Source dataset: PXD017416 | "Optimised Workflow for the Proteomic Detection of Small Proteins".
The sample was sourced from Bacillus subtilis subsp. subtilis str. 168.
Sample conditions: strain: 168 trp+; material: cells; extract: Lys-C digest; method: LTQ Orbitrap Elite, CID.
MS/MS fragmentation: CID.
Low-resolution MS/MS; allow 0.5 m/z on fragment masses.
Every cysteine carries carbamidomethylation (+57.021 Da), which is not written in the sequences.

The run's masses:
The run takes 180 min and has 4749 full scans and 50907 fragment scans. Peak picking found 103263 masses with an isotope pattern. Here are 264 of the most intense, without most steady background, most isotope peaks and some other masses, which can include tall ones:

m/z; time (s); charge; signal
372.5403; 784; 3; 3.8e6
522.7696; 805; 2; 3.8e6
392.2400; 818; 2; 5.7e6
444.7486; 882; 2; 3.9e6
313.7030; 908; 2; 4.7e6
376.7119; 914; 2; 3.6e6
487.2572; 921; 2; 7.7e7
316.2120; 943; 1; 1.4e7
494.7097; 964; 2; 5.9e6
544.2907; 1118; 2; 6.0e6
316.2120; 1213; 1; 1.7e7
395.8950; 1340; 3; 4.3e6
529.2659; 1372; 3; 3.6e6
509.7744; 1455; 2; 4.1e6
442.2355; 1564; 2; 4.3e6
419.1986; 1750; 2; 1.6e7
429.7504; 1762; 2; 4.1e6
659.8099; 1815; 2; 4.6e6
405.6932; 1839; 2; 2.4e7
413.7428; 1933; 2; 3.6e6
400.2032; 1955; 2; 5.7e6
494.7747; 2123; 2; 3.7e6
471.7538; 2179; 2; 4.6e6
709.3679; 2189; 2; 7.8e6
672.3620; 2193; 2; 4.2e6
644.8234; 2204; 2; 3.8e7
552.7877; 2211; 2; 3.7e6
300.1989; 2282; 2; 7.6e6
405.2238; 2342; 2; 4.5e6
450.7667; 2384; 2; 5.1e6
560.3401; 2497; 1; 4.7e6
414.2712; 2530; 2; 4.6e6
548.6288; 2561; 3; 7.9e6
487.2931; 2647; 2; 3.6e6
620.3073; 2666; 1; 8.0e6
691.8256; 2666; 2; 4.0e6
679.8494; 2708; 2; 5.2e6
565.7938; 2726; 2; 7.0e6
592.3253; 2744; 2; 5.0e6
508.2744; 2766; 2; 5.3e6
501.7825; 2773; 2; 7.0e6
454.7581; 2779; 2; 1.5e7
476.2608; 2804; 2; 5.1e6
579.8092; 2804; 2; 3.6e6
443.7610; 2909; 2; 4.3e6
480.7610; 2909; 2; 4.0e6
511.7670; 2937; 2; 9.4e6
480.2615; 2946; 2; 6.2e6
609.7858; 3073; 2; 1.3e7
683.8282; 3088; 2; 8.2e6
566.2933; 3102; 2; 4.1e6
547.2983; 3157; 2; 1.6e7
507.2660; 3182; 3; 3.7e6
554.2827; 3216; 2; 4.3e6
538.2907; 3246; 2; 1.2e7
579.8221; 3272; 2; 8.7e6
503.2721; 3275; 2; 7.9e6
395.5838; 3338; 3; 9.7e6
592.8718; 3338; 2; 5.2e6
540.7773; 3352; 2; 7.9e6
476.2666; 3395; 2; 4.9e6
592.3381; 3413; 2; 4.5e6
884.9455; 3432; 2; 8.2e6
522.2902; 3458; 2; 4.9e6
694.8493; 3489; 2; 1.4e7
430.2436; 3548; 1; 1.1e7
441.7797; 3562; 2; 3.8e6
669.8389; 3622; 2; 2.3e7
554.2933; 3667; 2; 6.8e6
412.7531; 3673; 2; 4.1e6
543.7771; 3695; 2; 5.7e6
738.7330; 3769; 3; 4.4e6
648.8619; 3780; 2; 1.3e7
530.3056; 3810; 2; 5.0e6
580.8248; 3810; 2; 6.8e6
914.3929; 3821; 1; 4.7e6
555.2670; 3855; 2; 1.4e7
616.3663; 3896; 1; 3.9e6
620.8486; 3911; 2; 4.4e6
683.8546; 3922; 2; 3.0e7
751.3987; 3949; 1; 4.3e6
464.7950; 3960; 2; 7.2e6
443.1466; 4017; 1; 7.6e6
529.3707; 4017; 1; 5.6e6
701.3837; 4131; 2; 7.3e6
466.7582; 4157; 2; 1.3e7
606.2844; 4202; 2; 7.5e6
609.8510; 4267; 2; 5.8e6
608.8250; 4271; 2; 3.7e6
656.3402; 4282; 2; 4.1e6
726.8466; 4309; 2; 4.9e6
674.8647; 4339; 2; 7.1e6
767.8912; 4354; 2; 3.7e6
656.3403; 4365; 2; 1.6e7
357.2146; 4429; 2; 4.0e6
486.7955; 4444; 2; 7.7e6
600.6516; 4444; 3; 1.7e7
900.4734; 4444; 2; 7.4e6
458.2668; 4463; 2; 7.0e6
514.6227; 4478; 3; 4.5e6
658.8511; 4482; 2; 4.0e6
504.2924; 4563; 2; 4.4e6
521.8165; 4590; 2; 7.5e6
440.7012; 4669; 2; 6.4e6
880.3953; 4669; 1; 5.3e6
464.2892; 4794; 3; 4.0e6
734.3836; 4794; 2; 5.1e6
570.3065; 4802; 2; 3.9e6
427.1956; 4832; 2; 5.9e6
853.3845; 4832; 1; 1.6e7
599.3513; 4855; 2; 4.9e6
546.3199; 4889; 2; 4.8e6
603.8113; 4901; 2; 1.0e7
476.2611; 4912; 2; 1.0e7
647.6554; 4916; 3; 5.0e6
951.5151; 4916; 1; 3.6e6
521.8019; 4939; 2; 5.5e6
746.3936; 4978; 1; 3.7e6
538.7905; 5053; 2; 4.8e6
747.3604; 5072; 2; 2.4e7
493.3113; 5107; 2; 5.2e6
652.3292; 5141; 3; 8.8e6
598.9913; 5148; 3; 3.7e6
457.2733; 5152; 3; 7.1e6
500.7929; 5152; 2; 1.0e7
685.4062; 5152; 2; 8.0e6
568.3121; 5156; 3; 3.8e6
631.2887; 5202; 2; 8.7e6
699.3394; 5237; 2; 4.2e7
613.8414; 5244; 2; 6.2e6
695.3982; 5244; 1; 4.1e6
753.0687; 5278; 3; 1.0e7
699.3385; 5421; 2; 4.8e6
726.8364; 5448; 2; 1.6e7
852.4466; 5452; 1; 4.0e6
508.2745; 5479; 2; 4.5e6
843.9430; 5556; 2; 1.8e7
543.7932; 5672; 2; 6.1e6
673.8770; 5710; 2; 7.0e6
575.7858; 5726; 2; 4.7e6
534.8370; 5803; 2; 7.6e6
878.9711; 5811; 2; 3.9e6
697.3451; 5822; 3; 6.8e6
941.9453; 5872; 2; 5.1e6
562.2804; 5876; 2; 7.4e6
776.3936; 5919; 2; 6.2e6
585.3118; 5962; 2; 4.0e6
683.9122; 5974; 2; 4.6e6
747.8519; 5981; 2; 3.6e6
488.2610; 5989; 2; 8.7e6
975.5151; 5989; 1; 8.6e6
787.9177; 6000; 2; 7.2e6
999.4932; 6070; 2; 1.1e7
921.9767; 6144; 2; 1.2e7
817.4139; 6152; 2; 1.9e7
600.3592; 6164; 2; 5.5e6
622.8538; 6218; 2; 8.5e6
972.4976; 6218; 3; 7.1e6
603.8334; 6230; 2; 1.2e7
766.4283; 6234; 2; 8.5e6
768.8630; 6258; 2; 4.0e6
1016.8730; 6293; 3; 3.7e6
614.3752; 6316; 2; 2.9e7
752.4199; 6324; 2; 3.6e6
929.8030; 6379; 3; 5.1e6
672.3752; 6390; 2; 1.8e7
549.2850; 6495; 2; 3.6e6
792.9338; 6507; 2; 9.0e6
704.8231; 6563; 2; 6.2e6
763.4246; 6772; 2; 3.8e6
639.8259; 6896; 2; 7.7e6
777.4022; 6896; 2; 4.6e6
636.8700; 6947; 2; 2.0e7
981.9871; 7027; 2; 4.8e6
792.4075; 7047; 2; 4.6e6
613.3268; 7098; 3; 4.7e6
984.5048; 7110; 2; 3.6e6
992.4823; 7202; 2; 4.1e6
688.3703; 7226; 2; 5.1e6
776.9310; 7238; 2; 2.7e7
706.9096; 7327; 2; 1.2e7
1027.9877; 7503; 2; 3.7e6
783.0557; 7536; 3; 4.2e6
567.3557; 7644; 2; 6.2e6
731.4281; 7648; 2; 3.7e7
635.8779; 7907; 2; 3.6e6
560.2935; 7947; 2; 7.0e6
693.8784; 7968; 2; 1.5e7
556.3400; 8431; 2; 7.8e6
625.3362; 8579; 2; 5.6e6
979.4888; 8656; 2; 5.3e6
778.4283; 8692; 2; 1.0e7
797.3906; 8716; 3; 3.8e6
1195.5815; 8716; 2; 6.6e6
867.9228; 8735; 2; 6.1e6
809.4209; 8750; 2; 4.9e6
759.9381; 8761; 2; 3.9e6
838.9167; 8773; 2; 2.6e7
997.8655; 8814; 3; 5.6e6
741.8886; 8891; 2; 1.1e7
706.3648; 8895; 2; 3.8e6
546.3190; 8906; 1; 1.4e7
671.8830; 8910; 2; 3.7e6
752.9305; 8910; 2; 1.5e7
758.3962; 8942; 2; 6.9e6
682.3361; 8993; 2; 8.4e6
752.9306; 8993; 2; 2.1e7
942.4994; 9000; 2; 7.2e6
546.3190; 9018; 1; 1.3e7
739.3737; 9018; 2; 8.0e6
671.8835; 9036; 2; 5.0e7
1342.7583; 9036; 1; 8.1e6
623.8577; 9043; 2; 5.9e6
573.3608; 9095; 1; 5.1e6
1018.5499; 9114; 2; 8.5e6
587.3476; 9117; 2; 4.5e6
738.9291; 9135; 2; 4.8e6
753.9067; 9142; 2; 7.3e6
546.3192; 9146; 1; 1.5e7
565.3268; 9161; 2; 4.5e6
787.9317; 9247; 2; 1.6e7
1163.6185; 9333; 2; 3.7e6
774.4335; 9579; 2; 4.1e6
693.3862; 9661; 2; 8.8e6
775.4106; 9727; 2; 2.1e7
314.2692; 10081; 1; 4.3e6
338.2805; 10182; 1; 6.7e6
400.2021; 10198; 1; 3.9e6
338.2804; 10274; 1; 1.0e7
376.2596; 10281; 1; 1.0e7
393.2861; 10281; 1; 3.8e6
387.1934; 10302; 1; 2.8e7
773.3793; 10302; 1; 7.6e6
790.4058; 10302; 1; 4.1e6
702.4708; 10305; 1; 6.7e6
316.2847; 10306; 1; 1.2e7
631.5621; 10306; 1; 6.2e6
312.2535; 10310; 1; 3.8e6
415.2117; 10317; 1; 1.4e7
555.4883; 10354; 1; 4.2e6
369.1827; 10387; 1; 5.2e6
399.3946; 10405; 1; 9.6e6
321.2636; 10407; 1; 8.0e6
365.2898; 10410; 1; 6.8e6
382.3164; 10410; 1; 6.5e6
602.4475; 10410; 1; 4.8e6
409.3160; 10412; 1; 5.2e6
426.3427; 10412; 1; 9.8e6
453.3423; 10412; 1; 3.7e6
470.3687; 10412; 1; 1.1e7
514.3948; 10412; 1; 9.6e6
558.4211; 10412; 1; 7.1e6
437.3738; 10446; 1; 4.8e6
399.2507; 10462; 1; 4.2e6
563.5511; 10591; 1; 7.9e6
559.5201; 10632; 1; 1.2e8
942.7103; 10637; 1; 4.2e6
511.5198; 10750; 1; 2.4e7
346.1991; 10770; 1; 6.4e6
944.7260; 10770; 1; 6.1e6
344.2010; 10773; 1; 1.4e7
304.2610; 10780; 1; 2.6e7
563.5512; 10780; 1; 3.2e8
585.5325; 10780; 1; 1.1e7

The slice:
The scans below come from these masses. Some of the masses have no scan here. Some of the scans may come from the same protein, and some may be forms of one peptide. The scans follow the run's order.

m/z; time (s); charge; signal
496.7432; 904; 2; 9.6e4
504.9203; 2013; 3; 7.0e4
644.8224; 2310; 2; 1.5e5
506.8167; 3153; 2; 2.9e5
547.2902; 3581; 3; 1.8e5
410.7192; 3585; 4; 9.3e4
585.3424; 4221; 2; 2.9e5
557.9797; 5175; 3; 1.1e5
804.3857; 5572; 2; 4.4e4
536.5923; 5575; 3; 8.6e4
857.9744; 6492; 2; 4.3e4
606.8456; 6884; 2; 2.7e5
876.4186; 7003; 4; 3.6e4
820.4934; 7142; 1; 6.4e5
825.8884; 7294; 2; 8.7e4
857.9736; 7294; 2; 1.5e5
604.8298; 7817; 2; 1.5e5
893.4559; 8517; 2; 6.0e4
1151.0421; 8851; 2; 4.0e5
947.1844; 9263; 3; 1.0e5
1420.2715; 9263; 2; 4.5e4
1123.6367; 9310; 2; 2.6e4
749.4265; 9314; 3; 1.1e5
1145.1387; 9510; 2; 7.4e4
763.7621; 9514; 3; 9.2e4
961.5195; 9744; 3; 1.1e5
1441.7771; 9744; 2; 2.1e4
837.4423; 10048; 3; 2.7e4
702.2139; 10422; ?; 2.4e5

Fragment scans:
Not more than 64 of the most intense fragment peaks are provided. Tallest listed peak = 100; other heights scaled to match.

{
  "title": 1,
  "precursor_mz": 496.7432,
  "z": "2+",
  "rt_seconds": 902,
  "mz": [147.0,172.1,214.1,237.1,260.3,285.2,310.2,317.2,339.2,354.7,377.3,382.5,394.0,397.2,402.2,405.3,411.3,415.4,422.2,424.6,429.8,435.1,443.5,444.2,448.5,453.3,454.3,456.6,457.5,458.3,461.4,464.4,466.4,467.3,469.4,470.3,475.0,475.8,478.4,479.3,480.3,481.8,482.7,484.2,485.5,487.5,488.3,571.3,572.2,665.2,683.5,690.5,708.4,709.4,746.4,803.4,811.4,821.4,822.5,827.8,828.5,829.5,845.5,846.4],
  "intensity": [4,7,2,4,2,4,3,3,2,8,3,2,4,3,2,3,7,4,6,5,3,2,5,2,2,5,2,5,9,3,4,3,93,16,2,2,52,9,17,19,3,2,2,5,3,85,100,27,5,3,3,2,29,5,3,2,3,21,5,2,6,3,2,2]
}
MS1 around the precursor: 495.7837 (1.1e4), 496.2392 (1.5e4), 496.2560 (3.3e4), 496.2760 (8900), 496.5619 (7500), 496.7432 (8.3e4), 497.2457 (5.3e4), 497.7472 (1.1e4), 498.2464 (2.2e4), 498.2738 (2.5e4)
Likeliest peptide: [+43.0058]-QLHSSSYK
ID confidence: strong
From: Ferric uptake regulation protein (fur, P54574)
What each peak is:
- 147.0: y1+
- 172.1: b1+
- 285.2: b2+
- 310.2: y2+
- 397.2: y3+
- 405.3: b3-NH3+
- 422.2: b3+
- 484.2: y4+
- 487.5: prec-H2O++
- 571.3: y5+
- 572.2: y5+ M+1
- 708.4: y6+
- 709.4: y6+ M+1
- 803.4: y7-H2O+
- 821.4: y7+
- 822.5: y7+ M+1

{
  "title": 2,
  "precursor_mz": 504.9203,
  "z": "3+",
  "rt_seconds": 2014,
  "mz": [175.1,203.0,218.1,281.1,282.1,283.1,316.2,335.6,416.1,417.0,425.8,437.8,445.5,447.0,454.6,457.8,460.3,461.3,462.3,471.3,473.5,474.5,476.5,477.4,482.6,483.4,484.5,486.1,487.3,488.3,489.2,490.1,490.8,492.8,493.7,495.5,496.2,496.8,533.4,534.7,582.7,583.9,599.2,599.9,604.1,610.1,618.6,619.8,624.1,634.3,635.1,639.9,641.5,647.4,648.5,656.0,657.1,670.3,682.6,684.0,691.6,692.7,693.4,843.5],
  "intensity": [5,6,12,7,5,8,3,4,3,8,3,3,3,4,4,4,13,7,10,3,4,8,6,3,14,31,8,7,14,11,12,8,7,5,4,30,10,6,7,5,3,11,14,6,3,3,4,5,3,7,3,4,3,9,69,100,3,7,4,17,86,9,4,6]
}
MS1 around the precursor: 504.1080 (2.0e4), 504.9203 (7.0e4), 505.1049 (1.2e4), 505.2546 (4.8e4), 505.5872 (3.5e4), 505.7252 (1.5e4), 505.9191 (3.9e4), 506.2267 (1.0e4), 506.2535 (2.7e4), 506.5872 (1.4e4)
Likeliest peptide: MALERIEHGEEAK
ID confidence: very strong
From: Uncharacterized protein YpgR (ypgR, P54169)
What each peak is:
- 175.1: a2+
- 203.0: b2+
- 218.1: y2+
- 316.2: b3+
- 335.6: y6++
- 490.8: b8++
- 533.4: y5+
- 583.9: b10++
- 599.2: y10++
- 648.5: b11++
- 656.0: y11++
- 670.3: y6+
- 684.0: b12++
- 691.6: y12++
- 843.5: b7+

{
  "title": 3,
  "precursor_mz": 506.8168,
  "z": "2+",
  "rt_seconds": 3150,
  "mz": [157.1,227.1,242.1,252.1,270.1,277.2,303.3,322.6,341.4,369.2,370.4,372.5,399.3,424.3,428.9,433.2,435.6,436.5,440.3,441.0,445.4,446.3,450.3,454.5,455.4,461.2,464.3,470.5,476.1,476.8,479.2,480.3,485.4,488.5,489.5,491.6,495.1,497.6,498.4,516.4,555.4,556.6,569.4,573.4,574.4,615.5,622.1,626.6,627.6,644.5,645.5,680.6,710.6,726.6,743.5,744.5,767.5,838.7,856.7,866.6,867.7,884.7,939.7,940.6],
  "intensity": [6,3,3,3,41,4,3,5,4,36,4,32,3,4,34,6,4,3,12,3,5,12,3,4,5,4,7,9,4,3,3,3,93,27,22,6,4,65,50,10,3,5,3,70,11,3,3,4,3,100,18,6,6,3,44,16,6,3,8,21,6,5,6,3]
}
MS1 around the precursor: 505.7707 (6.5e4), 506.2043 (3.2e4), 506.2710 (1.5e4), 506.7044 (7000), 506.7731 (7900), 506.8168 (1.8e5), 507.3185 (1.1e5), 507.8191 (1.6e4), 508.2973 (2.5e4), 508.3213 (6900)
Likeliest peptide: [+43.0058]-IIVAGGRGVK
ID confidence: strong
From: Electron transfer flavoprotein subunit alpha (etfA, P94551)
What each peak is:
- 157.1: b1+
- 252.1: b2-H2O+
- 270.1: b2+
- 303.3: y3+
- 341.4: a3+
- 369.2: b3+
- 370.4: b3+ M+1
- 372.5: y8++
- 428.9: y9++
- 440.3: b4+
- 497.6: prec-H2O++
- 516.4: y5+
- 555.4: y6-H2O+
- 573.4: y6+
- 574.4: y6+ M+1
- 644.5: y7+
- 645.5: y7+ M+1
- 710.6: b7+
- 743.5: y8+
- 744.5: y8+ M+1
- 767.5: b8+
- 856.7: y9+
- 866.6: b9+
- 867.7: b9+ M+1

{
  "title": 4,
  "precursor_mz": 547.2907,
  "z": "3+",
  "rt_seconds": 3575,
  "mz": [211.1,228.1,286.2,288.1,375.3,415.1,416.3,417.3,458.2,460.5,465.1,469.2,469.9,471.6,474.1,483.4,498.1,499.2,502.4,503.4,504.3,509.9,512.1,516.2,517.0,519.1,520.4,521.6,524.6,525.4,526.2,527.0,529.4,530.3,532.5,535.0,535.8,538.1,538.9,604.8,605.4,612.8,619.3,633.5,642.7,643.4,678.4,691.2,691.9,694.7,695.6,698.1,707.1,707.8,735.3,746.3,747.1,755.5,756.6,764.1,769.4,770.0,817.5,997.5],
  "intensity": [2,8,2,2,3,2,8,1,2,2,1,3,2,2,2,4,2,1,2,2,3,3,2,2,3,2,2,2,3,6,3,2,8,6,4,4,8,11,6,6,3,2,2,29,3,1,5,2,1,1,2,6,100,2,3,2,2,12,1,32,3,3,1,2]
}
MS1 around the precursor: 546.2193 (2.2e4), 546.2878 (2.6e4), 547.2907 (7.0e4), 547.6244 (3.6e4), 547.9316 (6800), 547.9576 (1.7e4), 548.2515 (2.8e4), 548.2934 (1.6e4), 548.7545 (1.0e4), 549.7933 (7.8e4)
Likeliest peptide: INFGDGVSRYDLRK
ID confidence: very strong
From: Ferric uptake regulation protein (fur, P54574)
What each peak is:
- 228.1: b2+
- 375.3: b3+
- 416.3: y3+
- 417.3: y3+ M+1
- 469.2: y7++
- 529.4: b5-H2O+
- 604.8: y10++
- 612.8: b11++
- 633.5: y11++
- 707.1: y12++
- 764.1: y13++

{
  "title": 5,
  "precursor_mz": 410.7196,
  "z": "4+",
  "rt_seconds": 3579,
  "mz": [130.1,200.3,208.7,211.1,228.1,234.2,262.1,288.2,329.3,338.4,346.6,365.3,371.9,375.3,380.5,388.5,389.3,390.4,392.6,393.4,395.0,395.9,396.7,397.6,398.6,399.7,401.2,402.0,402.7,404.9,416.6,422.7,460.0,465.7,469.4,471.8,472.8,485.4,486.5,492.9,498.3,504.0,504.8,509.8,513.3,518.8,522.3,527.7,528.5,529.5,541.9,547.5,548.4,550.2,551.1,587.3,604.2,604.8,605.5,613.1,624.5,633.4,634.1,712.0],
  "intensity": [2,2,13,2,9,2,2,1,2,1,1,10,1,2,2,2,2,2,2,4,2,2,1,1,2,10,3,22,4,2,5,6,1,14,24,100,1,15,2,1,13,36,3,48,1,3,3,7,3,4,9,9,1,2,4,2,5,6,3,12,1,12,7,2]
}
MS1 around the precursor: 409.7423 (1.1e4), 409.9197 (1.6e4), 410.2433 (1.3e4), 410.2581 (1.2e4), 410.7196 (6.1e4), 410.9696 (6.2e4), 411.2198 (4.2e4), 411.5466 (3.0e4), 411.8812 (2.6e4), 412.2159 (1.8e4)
The same neutral mass as scan 4, in a different charge state and at about the same time. Recurring here: that scan's b2+, b3+, b11++, y7++ and y11++.
Likeliest peptide: INFGDGVSRYDLRK
ID confidence: very strong
From: Ferric uptake regulation protein (fur, P54574)
What each peak is:
- 208.7: y3++
- 228.1: b2+
- 365.3: y9+++
- 375.3: b3+
- 469.4: y7++
- 471.8: y12+++
- 509.8: y13+++
- 518.8: y8++
- 547.5: y9++ or b5+
- 613.1: b11++
- 633.4: y11++

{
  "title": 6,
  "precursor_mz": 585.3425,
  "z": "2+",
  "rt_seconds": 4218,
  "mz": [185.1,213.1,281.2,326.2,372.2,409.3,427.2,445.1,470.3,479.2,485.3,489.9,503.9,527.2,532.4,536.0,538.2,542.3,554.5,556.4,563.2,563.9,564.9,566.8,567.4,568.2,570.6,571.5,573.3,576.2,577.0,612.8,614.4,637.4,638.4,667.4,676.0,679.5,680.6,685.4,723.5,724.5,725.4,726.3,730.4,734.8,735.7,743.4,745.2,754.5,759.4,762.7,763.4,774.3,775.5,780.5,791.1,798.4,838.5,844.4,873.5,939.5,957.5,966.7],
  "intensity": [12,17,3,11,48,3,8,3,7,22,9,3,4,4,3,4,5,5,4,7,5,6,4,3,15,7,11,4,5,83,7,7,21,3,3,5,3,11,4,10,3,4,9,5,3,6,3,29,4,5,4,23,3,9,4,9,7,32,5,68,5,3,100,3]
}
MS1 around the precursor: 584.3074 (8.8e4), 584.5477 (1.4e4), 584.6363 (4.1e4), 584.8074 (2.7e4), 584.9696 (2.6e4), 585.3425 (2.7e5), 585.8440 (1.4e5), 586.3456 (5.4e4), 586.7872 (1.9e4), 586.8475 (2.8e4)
Likeliest peptide: VILTEELPAGK
ID confidence: very strong
From: Uncharacterized protein YpgR (ypgR, P54169)
What each peak is:
- 185.1: a2+
- 213.1: b2+
- 326.2: b3+
- 372.2: y4+
- 409.3: b4-H2O+
- 479.2: y9++
- 485.3: y5+
- 538.2: b5-H2O+
- 556.4: b5+
- 576.2: prec-H2O++
- 614.4: y6+
- 667.4: b6-H2O+
- 685.4: b6+
- 725.4: y7-H2O+
- 743.4: y7+
- 780.5: b7-H2O+
- 798.4: b7+
- 844.4: y8+
- 939.5: y9-H2O+
- 957.5: y9+

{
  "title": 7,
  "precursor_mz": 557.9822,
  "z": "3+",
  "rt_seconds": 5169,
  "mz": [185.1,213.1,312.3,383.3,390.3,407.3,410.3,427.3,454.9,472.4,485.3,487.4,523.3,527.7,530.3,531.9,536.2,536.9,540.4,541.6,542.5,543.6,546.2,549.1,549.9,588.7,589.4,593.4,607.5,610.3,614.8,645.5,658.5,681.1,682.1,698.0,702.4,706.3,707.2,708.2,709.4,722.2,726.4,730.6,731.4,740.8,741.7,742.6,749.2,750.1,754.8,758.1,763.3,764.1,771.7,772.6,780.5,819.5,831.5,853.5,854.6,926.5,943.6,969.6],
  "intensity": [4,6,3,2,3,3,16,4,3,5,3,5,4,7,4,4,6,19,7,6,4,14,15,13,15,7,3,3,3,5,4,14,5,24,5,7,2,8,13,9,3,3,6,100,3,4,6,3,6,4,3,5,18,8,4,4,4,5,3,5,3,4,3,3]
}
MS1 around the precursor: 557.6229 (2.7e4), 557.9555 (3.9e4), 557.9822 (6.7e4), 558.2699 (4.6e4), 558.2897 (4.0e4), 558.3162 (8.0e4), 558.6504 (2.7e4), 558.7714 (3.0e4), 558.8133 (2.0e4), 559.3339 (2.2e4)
Likeliest peptide: VIVAINKDPEADIFK
ID confidence: very strong
From: Electron transfer flavoprotein subunit alpha (etfA, P94551)
What each peak is:
- 185.1: a2+
- 213.1: b2+
- 312.3: b3+
- 383.3: b4+
- 407.3: y3+
- 410.3: y7++
- 427.3: b8++
- 540.4: b10++
- 610.3: b6+
- 645.5: y11++
- 681.1: y12++ or b13-H2O++
- 730.6: y13++
- 763.3: b14++
- 819.5: y7+
- 853.5: b8+
- 854.6: b8+ M+1

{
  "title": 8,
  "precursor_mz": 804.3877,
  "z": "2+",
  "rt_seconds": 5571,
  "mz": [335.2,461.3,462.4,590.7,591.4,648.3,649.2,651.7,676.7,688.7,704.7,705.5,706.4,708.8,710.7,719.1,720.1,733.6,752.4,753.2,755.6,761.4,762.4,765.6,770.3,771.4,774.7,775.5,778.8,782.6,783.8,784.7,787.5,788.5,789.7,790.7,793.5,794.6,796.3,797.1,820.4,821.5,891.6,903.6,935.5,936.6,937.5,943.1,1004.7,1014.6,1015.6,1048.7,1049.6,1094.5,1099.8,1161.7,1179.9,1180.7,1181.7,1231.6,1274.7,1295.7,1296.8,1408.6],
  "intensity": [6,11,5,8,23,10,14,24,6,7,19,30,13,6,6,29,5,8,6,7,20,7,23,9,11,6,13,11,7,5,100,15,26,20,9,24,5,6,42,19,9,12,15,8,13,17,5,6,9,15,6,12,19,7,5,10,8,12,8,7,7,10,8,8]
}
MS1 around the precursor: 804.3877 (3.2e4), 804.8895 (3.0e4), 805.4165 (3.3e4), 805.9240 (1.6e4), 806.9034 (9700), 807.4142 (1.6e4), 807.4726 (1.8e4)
Likeliest peptide: VTLDMLDDEDWKK
ID confidence: very strong
From: Uncharacterized protein YpgR (ypgR, P54169)
What each peak is:
- 461.3: y3+
- 590.7: y9++
- 704.7: y11++
- 705.5: y5+
- 706.4: y5+ M+1
- 820.4: y6+
- 903.6: b8+
- 935.5: y7+
- 1014.6: b9-H2O+
- 1015.6: b9-H2O+ M+1
- 1048.7: y8+
- 1161.7: y9-H2O+

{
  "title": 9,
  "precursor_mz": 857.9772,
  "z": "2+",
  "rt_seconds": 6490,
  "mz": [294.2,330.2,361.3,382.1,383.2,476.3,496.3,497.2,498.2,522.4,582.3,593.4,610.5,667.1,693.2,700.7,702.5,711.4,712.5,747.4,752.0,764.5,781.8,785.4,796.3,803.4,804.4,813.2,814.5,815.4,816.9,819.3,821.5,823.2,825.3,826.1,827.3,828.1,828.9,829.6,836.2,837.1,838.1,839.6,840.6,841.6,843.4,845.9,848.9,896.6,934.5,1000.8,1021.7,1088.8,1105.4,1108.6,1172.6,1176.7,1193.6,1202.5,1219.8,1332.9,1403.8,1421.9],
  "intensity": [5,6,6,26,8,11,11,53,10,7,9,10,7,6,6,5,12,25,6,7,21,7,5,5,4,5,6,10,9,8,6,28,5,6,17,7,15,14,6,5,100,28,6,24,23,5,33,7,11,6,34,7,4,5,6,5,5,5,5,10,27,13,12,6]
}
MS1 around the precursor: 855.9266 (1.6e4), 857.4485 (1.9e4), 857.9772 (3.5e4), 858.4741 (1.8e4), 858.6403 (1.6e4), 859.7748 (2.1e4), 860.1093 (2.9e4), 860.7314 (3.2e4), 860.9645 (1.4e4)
Compared with scan 7, this peptide measures about 43.02 Da heavier. Recurring here: scan 7's b6+ and y7+. Moved by the same mass, divided by the ion's charge: scan 7's b8+ to 896.6, y11++ to 667.1, y13++ to 752.0.
Likeliest peptide: VIVAINK[+43.0058]DPEADIFK
ID confidence: strong
From: Electron transfer flavoprotein subunit alpha (etfA, P94551)
What each peak is:
- 496.3: b5+
- 497.2: b9++
- 522.4: y4+
- 582.3: a6+
- 593.4: y5+ or b6-NH3+
- 610.5: b6+
- 667.1: y11++
- 702.5: y12++ or b13-H2O++
- 711.4: b13++
- 752.0: y13++
- 764.5: b7-NH3+
- 819.3: y7+
- 848.9: prec-H2O++
- 896.6: b8+
- 934.5: y8+
- 1176.7: b11-NH3+
- 1193.6: b11+
- 1202.5: y10-NH3+
- 1219.8: y10+
- 1332.9: y11+
- 1403.8: y12+
- 1421.9: b13+

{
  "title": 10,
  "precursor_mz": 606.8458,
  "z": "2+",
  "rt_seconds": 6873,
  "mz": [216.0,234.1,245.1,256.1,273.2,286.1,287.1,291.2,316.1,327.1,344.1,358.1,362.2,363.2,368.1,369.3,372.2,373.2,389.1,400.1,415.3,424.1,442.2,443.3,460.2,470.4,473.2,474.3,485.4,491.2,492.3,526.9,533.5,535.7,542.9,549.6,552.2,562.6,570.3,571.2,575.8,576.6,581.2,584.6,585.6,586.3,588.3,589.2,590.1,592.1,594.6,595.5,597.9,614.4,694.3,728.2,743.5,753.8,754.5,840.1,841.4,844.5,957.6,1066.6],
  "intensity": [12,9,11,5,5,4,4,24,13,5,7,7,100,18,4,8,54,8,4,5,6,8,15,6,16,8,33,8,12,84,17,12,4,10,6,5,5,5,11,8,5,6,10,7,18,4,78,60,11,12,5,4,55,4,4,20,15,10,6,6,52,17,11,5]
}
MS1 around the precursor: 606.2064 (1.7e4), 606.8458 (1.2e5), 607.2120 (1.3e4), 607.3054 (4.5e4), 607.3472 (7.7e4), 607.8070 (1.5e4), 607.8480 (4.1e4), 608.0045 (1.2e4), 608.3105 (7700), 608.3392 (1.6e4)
Compared with scan 6, the neutral mass is about 43.01 Da heavier. Recurring here: that scan's y4+, y5+, y6+, y7+, y8+ and y9+. Shifted by that mass: that scan's b2+ to 256.1, b3+ to 369.3, b6+ to 728.2, b7+ to 841.4.
Likeliest peptide: [+43.0058]-VILTEELPAGK
ID confidence: strong
From: Uncharacterized protein YpgR (ypgR, P54169)
What each peak is:
- 256.1: b2+
- 369.3: b3+
- 372.2: y4+
- 373.2: y4+ M+1
- 442.2: a4+
- 470.4: b4+
- 485.4: y5+
- 526.9: y10-H2O++
- 597.9: prec-H2O++
- 614.4: y6+
- 728.2: b6+
- 743.5: y7+
- 841.4: b7+
- 844.5: y8+
- 957.6: y9+
- 1066.6: b10+

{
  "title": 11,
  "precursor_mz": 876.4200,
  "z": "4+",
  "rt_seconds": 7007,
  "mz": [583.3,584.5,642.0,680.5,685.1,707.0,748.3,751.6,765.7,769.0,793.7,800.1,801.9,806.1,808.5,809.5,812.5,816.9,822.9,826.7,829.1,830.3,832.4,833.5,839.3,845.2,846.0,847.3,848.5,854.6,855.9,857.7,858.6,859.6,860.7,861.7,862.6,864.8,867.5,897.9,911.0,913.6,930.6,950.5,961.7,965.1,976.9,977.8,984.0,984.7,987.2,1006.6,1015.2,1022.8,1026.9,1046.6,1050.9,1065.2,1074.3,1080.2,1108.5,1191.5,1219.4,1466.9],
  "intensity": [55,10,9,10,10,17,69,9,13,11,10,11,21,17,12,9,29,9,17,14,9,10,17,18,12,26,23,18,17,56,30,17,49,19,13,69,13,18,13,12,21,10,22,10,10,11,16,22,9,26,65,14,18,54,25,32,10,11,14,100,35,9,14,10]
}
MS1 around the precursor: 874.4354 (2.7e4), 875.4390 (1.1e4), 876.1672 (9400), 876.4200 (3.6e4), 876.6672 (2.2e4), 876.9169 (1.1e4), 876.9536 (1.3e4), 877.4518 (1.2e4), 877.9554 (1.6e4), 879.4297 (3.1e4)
Likeliest peptide: TYTADGYSQVMRGVIEQENPDSVIFGHTAMGK selected as M+1
ID confidence: very strong
From: Electron transfer flavoprotein subunit alpha (etfA, P94551)
What each peak is:
- 680.5: y13++
- 839.3: y23+++
- 911.0: y25+++
- 930.6: y17++
- 950.5: b17++
- 961.7: y9+
- 987.2: y18++ or b9+
- 1015.2: b18++
- 1022.8: y28+++
- 1046.6: y29+++
- 1065.2: y20++
- 1080.2: y30+++

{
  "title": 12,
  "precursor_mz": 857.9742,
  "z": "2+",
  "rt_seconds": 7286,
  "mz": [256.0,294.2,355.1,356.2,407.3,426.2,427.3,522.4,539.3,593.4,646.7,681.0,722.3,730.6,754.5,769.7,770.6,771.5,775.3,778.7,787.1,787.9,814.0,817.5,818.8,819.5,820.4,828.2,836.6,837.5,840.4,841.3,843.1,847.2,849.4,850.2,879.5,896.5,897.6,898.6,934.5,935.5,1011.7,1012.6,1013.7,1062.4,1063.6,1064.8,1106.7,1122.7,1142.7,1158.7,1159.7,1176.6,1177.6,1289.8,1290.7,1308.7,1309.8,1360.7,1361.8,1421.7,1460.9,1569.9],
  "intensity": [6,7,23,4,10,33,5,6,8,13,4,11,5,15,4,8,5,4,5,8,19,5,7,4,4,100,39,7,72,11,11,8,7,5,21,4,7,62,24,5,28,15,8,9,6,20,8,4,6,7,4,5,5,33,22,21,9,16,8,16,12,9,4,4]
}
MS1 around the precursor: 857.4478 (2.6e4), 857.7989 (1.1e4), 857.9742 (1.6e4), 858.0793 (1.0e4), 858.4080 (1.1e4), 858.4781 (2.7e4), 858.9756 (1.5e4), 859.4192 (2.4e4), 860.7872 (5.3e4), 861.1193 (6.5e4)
Same precursor as scan 9, but 13 min later. A modification may sit on another residue here, which would move the fragments between the two sites. The peaks in common include that scan's b8+, b13+, y4+, y7+ and y8+.
Likeliest peptide: [+43.0058]-VIVAINKDPEADIFK
ID confidence: strong
From: Electron transfer flavoprotein subunit alpha (etfA, P94551)
What each peak is:
- 294.2: y2+
- 355.1: b3+
- 356.2: b3+ M+1
- 407.3: y3+
- 426.2: b4+
- 427.3: b4+ M+1
- 522.4: y4+
- 539.3: b5+
- 593.4: y5+
- 681.0: y12++
- 722.3: y6+
- 730.6: y13++
- 787.1: y14++
- 819.5: y7+
- 820.4: y7+ M+1
- 879.5: b8-NH3+
- 896.5: b8+
- 897.6: b8+ M+1
- 934.5: y8+
- 935.5: y8+ M+1
- 1062.4: y9+
- 1063.6: y9+ M+1
- 1122.7: b10+
- 1158.7: y10-H2O+
- 1176.6: y10+
- 1177.6: y10+ M+1
- 1289.8: y11+
- 1290.7: y11+ M+1
- 1308.7: b12+
- 1309.8: b12+ M+1
- 1360.7: y12+
- 1361.8: y12+ M+1
- 1421.7: b13+

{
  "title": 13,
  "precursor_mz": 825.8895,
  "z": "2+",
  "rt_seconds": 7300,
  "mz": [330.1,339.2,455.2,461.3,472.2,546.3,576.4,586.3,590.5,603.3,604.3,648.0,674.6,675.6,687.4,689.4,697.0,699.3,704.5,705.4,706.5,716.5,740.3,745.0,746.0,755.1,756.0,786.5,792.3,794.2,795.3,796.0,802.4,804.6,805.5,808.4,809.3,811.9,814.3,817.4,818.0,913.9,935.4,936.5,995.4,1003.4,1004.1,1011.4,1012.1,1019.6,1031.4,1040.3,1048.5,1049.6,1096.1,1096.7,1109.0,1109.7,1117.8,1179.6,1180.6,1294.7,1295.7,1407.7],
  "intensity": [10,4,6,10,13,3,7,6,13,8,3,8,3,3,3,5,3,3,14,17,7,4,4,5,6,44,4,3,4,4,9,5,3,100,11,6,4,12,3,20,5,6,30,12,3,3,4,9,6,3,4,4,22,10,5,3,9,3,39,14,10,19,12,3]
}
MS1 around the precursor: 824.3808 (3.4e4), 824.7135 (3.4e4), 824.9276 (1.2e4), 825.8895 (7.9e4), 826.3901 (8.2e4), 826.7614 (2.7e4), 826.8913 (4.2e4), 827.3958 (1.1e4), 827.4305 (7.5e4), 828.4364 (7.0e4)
Relative to scan 8, the neutral mass is about 43.00 Da heavier. Recurring here: scan 8's y3+, y5+, y7+, y8+, y9++ and y11++.
Likeliest peptide: [+43.0058]-VTLDMLDDEDWKK
ID confidence: moderate
From: Uncharacterized protein YpgR (ypgR, P54169), if the peptide is right
What each peak is:
- 339.2: b3-H2O+
- 455.2: b4-NH3+
- 461.3: y3+
- 472.2: b4+
- 576.4: y4+
- 586.3: b5-NH3+
- 590.5: y9++
- 603.3: b5+
- 604.3: b5+ M+1
- 648.0: y10++
- 687.4: y5-H2O+
- 704.5: y11++
- 705.4: y5+
- 706.5: y5+ M+1
- 716.5: b6+
- 755.1: y12++
- 802.4: y6-H2O+
- 935.4: y7+
- 936.5: y7+ M+1
- 1031.4: y8-NH3+
- 1048.5: y8+
- 1049.6: y8+ M+1
- 1179.6: y9+
- 1180.6: y9+ M+1
- 1294.7: y10+
- 1295.7: y10+ M+1
- 1407.7: y11+

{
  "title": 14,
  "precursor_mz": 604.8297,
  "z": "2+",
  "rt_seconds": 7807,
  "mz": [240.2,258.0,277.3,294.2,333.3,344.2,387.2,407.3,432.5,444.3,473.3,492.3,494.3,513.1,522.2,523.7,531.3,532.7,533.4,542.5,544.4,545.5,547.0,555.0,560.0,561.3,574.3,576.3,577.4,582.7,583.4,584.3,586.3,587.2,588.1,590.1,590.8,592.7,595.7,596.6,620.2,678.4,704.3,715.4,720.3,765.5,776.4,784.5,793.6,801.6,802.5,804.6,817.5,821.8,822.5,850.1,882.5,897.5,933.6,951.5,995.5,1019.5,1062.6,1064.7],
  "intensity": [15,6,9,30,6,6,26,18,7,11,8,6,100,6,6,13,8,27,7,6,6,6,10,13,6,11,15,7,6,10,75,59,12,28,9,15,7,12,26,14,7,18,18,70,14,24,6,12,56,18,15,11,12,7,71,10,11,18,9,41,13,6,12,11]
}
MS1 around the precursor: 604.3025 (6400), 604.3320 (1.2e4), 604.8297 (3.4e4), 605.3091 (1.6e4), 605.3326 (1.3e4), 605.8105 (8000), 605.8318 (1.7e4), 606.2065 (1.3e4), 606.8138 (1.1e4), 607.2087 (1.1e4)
Likeliest peptide: [+43.0058]-TLEGSALSIFK
ID confidence: strong
From: Phosphate acyltransferase (plsX, P71018)
What each peak is:
- 240.2: b2-H2O+
- 258.0: b2+
- 294.2: y2+
- 387.2: b3+
- 407.3: y3+
- 444.3: b4+
- 494.3: y4+
- 513.1: b5-H2O+
- 531.3: b5+
- 574.3: a6+
- 595.7: prec-H2O++
- 678.4: y6+
- 715.4: b7+
- 765.5: y7+
- 822.5: y8+
- 897.5: b9-H2O+
- 951.5: y9+
- 1062.6: b10+
- 1064.7: y10+

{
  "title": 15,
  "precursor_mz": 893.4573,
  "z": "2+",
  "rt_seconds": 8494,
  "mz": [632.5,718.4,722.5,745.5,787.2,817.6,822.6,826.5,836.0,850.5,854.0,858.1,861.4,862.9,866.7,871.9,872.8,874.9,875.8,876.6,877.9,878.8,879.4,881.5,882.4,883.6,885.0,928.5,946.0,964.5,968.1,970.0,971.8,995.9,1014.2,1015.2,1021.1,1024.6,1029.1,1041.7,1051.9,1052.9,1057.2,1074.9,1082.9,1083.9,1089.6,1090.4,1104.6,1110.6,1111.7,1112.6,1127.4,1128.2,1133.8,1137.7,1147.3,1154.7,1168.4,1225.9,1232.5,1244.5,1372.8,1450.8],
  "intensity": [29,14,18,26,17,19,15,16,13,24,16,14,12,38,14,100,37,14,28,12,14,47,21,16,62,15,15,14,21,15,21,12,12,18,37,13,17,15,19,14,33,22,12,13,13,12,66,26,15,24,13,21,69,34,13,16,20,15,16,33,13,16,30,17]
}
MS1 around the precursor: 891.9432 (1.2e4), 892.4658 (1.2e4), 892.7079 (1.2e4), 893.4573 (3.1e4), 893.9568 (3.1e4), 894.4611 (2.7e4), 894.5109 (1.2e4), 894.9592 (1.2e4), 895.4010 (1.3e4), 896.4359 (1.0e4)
Likeliest peptide: [+43.0058]-GIEAFDDLHITLVGDK
ID confidence: moderate
From: Phosphate acyltransferase (plsX, P71018), if the peptide is right
What each peak is:
- 632.5: y6+
- 722.5: y13++
- 745.5: y7+
- 787.2: y14++
- 882.4: y8+
- 883.6: y8+ M+1
- 1041.7: b9+
- 1110.6: y10+
- 1111.7: y10+ M+1
- 1154.7: b10+
- 1225.9: y11+
- 1372.8: y12+

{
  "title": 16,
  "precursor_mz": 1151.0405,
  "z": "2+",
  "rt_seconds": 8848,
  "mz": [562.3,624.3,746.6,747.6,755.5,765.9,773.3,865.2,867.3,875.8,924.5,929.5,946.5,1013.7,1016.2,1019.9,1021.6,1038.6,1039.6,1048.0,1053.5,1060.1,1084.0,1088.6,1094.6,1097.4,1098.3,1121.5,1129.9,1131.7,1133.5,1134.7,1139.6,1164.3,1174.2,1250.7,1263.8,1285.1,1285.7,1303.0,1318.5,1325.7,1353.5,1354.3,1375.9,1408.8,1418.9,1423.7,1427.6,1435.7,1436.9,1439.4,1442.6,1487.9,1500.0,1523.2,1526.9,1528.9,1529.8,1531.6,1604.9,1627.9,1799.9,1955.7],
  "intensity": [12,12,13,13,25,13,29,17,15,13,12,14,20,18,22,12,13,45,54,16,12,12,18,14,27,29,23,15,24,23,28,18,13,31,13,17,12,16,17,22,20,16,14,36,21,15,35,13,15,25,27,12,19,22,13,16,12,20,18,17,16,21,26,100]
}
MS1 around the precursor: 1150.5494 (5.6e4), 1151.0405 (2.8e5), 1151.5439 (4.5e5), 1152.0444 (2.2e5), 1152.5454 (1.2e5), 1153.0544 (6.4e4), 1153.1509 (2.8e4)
Likeliest peptide: [+43.0058]-AIDESTIDEFVYENEGVSLK
ID confidence: very weak
From: Biotin carboxyl carrier protein of acetyl-CoA carboxylase (accB, P49786), if the peptide is right
What each peak is:
- 746.6: y7+
- 755.5: b7-H2O+
- 773.3: b7+
- 1038.6: y9+
- 1164.3: b10+
- 1408.8: b12-H2O+
- 1528.9: y13+
- 1529.8: y13+ M+1

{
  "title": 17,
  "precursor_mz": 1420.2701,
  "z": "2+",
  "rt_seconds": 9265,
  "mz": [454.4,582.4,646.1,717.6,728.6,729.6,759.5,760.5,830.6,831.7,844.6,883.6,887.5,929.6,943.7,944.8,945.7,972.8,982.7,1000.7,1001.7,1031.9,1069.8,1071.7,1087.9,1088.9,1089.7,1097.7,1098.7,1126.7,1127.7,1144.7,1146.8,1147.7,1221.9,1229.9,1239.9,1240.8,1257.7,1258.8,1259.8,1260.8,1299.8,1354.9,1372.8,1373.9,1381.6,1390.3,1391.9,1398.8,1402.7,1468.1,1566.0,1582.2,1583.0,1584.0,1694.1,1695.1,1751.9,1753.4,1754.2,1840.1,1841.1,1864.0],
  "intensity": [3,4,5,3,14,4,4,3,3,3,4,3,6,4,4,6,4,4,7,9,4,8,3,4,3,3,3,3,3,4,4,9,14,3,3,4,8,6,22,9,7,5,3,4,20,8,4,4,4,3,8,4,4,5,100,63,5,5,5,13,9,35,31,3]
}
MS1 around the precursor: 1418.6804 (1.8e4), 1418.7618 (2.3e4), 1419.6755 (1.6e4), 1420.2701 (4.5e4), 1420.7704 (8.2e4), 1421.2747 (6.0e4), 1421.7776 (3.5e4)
Likeliest peptide: AALFDQLAGISGIPILLDTSDPEEIIK
ID confidence: very strong
From: NAD-dependent malic enzyme 1 (mleA, P54572)
What each peak is:
- 728.6: y6+
- 729.6: y6+ M+1
- 759.5: b7+
- 760.5: b7+ M+1
- 830.6: b8+
- 887.5: b9+
- 972.8: a10+
- 982.7: b10-H2O+
- 1000.7: b10+
- 1001.7: b10+ M+1
- 1069.8: b11-H2O+
- 1087.9: b11+
- 1088.9: b11+ M+1
- 1097.7: y21++
- 1126.7: b12-H2O+
- 1144.7: b12+
- 1146.8: y10+
- 1147.7: y10+ M+1
- 1229.9: a13+
- 1239.9: b13-H2O+
- 1257.7: b13+
- 1258.8: b13+ M+1
- 1372.8: y12+
- 1373.9: y12+ M+1
- 1566.0: y14-NH3+
- 1583.0: y14+
- 1584.0: y14+ M+1
- 1694.1: b17+
- 1695.1: b17+ M+1
- 1753.4: y16+
- 1840.1: y17+
- 1841.1: y17+ M+1

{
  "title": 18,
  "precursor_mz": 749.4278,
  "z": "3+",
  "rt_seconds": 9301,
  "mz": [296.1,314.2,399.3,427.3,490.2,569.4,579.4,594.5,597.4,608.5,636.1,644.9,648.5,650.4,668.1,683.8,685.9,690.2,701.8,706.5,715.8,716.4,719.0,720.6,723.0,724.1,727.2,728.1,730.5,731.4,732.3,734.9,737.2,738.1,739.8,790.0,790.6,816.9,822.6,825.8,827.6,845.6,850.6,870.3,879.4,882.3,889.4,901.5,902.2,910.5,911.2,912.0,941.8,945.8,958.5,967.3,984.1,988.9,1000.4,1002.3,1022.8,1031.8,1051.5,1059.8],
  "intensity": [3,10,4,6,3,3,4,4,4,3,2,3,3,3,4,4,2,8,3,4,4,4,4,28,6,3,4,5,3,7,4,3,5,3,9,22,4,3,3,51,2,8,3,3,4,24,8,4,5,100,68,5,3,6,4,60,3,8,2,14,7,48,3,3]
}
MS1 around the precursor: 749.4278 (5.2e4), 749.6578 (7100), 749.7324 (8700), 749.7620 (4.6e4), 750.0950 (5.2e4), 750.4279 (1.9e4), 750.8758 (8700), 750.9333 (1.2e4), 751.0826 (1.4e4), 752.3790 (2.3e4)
Likeliest peptide: SPEIGLATVYRTLELLTELK
ID confidence: very strong
From: Ferric uptake regulation protein (fur, P54574)
What each peak is:
- 314.2: b3+
- 427.3: b4+
- 490.2: y4+
- 597.4: b6+
- 608.5: y10++
- 650.4: b7-H2O+
- 716.4: y6+
- 720.6: y19+++
- 739.8: y12++
- 790.0: y13++
- 825.8: y14++
- 827.6: y7-H2O+
- 845.6: y7+
- 882.3: y15++
- 910.5: y16++
- 967.3: y17++
- 1031.8: y18++
- 1059.8: y9+

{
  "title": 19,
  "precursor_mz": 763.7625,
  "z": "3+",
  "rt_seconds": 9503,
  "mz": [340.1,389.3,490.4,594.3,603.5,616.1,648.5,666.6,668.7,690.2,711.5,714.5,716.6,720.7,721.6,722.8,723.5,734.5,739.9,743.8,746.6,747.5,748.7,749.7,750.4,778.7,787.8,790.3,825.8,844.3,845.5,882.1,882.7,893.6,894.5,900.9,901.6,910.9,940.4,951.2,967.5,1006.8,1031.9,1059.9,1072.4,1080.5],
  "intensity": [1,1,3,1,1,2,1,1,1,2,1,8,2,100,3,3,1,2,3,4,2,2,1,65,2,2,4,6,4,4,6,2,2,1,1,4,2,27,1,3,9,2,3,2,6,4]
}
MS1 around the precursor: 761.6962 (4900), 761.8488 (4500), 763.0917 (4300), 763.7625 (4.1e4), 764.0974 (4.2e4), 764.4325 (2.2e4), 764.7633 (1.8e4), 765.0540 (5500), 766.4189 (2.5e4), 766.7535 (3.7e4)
Relative to scan 18, the neutral mass is about 43.00 Da heavier. Shared peaks include scan 18's y6+, y7+, y13++, y14++, y16++, y17++, y18++ and y19+++.
Likeliest peptide: [+43.0058]-SPEIGLATVYRTLELLTELK
ID confidence: moderate
From: Ferric uptake regulation protein (fur, P54574), if the peptide is right
What each peak is:
- 490.4: y4+
- 616.1: b11++
- 690.2: y11++
- 716.6: y6+
- 720.7: y19+++
- 787.8: b14++
- 790.3: y13++
- 825.8: y14++
- 844.3: b15++
- 845.5: y7+
- 900.9: b16++
- 910.9: y16++
- 951.2: b17++
- 967.5: y17++
- 1006.8: b18-H2O++
- 1031.9: y18++
- 1072.4: b19++
- 1080.5: y19++

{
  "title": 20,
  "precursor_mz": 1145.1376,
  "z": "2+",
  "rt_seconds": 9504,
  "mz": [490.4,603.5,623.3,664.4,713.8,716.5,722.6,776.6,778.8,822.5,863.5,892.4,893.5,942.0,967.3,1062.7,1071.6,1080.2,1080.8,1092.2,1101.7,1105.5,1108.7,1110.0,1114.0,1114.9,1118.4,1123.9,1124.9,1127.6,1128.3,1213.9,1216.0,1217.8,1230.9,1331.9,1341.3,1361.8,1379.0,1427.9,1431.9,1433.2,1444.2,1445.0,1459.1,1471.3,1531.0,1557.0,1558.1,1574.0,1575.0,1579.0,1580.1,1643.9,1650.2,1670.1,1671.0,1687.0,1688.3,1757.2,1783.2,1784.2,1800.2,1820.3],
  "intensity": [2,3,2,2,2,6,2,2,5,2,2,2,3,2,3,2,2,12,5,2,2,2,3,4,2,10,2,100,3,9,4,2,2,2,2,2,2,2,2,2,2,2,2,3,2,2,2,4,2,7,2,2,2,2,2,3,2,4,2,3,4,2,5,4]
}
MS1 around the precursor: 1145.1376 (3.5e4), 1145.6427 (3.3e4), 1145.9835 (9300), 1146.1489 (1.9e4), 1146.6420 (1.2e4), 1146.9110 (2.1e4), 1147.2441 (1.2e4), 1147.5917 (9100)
Against scan 18, the neutral mass is about 43.00 Da heavier. Shared peaks include that scan's y4+, y6+ and y17++.
Likeliest peptide: [+43.0058]-SPEIGLATVYRTLELLTELK
ID confidence: moderate
From: Ferric uptake regulation protein (fur, P54574), if the peptide is right
What each peak is:
- 490.4: y4+
- 603.5: y5+
- 716.5: y6+
- 893.5: b9-H2O+
- 967.3: y17++
- 1080.2: y19++
- 1427.9: b13-NH3+
- 1445.0: b13+
- 1557.0: b14-NH3+
- 1558.1: b14-NH3+ M+1
- 1574.0: b14+
- 1575.0: b14+ M+1
- 1579.0: y13+
- 1580.1: y13+ M+1
- 1670.1: b15-NH3+
- 1671.0: b15-NH3+ M+1
- 1687.0: b15+
- 1783.2: b16-NH3+
- 1784.2: b16-NH3+ M+1
- 1800.2: b16+
- 1820.3: y16+

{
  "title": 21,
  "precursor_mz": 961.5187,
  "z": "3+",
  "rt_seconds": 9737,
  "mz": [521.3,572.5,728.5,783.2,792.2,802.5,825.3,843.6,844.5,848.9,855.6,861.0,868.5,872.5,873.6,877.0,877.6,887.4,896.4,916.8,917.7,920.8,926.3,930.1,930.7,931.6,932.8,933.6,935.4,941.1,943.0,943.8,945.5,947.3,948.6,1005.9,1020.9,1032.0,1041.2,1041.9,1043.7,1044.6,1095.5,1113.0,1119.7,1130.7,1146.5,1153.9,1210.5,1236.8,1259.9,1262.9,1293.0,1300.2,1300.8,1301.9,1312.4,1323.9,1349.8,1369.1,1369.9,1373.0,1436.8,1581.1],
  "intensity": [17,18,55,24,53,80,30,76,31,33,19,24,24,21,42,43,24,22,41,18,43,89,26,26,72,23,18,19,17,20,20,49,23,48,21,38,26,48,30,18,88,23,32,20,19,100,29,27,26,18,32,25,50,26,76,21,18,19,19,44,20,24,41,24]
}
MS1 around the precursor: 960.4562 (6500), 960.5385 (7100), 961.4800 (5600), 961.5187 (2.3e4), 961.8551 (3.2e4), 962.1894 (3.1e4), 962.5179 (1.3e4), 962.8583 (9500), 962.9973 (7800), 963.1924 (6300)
Compared with scan 17, this peptide measures about 43.01 Da heavier. Recurring here: scan 17's y6+ and y12+. Moved by the same mass: that scan's b7+ to 802.5, b8+ to 873.6, b10+ to 1043.7, b11+ to 1130.7, b13+ to 1300.8.
Likeliest peptide: [+43.0058]-AALFDQLAGISGIPILLDTSDPEEIIK
ID confidence: strong
From: NAD-dependent malic enzyme 1 (mleA, P54572)
What each peak is:
- 728.5: y6+
- 783.2: y14-H2O++
- 792.2: y14++
- 802.5: b7+
- 843.6: y7+
- 844.5: y7+ M+1
- 848.9: y15++
- 855.6: b8-H2O+
- 873.6: b8+
- 877.0: y16++
- 917.7: b18-H2O++
- 920.8: y17++
- 930.7: y8+ or b9+
- 1005.9: y19++
- 1020.9: b20++
- 1041.2: y20++
- 1043.7: b10+
- 1044.6: b10+ M+1
- 1130.7: b11+
- 1210.5: y23-H2O++
- 1259.9: y11+
- 1293.0: y24++
- 1300.8: b13+
- 1301.9: b13+ M+1
- 1312.4: b25++
- 1369.1: b26++
- 1373.0: y12+

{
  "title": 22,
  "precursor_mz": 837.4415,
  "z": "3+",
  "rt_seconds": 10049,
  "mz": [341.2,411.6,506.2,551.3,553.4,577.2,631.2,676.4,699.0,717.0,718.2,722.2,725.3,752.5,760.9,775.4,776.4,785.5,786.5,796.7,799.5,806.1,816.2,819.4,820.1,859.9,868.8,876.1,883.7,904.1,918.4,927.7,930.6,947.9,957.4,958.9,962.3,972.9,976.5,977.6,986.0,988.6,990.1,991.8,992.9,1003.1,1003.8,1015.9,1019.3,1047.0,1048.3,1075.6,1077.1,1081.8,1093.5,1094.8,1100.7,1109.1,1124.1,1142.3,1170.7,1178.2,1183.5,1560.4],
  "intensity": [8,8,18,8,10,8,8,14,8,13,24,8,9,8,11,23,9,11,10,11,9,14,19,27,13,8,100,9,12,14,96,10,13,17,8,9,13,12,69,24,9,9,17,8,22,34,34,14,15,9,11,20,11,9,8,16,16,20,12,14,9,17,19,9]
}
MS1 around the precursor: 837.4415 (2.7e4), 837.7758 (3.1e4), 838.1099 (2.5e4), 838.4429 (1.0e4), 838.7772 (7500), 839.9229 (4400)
Likeliest peptide: [+43.0058]-IADYGIVGDLFEVVPLLTEEFK
ID confidence: weak
From: Electron transfer flavoprotein subunit alpha (etfA, P94551), if the peptide is right
What each peak is:
- 506.2: b4+
- 676.4: b6+
- 717.0: y12-H2O++
- 775.4: b7+
- 776.4: b7+ M+1
- 868.8: y15++
- 918.4: y16++
- 976.5: y8+
- 977.6: y8+ M+1
- 1003.1: y18++
- 1075.6: y9+
- 1109.1: b20++
- 1142.3: y20++

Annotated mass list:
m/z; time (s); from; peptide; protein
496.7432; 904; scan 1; [+43.0058]-QLHSSSYK; fur
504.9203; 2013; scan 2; MALERIEHGEEAK; ypgR
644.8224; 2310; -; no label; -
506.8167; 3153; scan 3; [+43.0058]-IIVAGGRGVK; etfA
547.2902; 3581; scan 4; INFGDGVSRYDLRK; fur
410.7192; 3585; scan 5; INFGDGVSRYDLRK; fur
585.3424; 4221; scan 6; VILTEELPAGK; ypgR
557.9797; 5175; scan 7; VIVAINKDPEADIFK; etfA
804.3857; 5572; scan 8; VTLDMLDDEDWKK; ypgR
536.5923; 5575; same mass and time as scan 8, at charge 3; VTLDMLDDEDWKK; ypgR
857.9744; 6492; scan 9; VIVAINK[+43.0058]DPEADIFK; etfA
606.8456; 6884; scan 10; [+43.0058]-VILTEELPAGK; ypgR
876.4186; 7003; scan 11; TYTADGYSQVMRGVIEQENPDSVIFGHTAMGK selected as M+1; etfA
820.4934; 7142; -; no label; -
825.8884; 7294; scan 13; [+43.0058]-VTLDMLDDEDWKK (uncertain); ypgR, if the peptide is right
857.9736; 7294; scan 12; [+43.0058]-VIVAINKDPEADIFK; etfA
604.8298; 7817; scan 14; [+43.0058]-TLEGSALSIFK; plsX
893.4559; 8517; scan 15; [+43.0058]-GIEAFDDLHITLVGDK (uncertain); plsX, if the peptide is right
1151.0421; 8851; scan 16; [+43.0058]-AIDESTIDEFVYENEGVSLK (only a guess); accB, if the peptide is right
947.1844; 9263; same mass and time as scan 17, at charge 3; AALFDQLAGISGIPILLDTSDPEEIIK; mleA
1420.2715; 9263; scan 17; AALFDQLAGISGIPILLDTSDPEEIIK; mleA
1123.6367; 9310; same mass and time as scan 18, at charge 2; SPEIGLATVYRTLELLTELK; fur
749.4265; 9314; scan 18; SPEIGLATVYRTLELLTELK; fur
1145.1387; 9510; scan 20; [+43.0058]-SPEIGLATVYRTLELLTELK (uncertain); fur, if the peptide is right
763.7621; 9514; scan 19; [+43.0058]-SPEIGLATVYRTLELLTELK (uncertain); fur, if the peptide is right
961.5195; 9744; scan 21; [+43.0058]-AALFDQLAGISGIPILLDTSDPEEIIK; mleA
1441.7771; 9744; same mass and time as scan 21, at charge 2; [+43.0058]-AALFDQLAGISGIPILLDTSDPEEIIK; mleA
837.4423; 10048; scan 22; [+43.0058]-IADYGIVGDLFEVVPLLTEEFK (only a guess); etfA, if the peptide is right
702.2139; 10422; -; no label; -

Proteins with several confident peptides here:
- Scans 1, 4, 5 and 18: 3 peptides of Ferric uptake regulation protein (fur, P54574). These scans cover residues 11-18, 51-70 and 75-88 of its 149 residues. Scans 19 and 20 may belong here too.
- Scans 2, 6, 8 and 10: 3 peptides of Uncharacterized protein YpgR (ypgR, P54169). These scans cover residues 17-27, 210-222 and 350-362 of its 377 residues. Scan 13 may belong here too.
- Scans 3, 7, 9, 11 and 12: 3 peptides of Electron transfer flavoprotein subunit alpha (etfA, P94551). These scans cover residues 70-101, 205-214 and 283-297 of its 325 residues. Scan 22 may belong here too.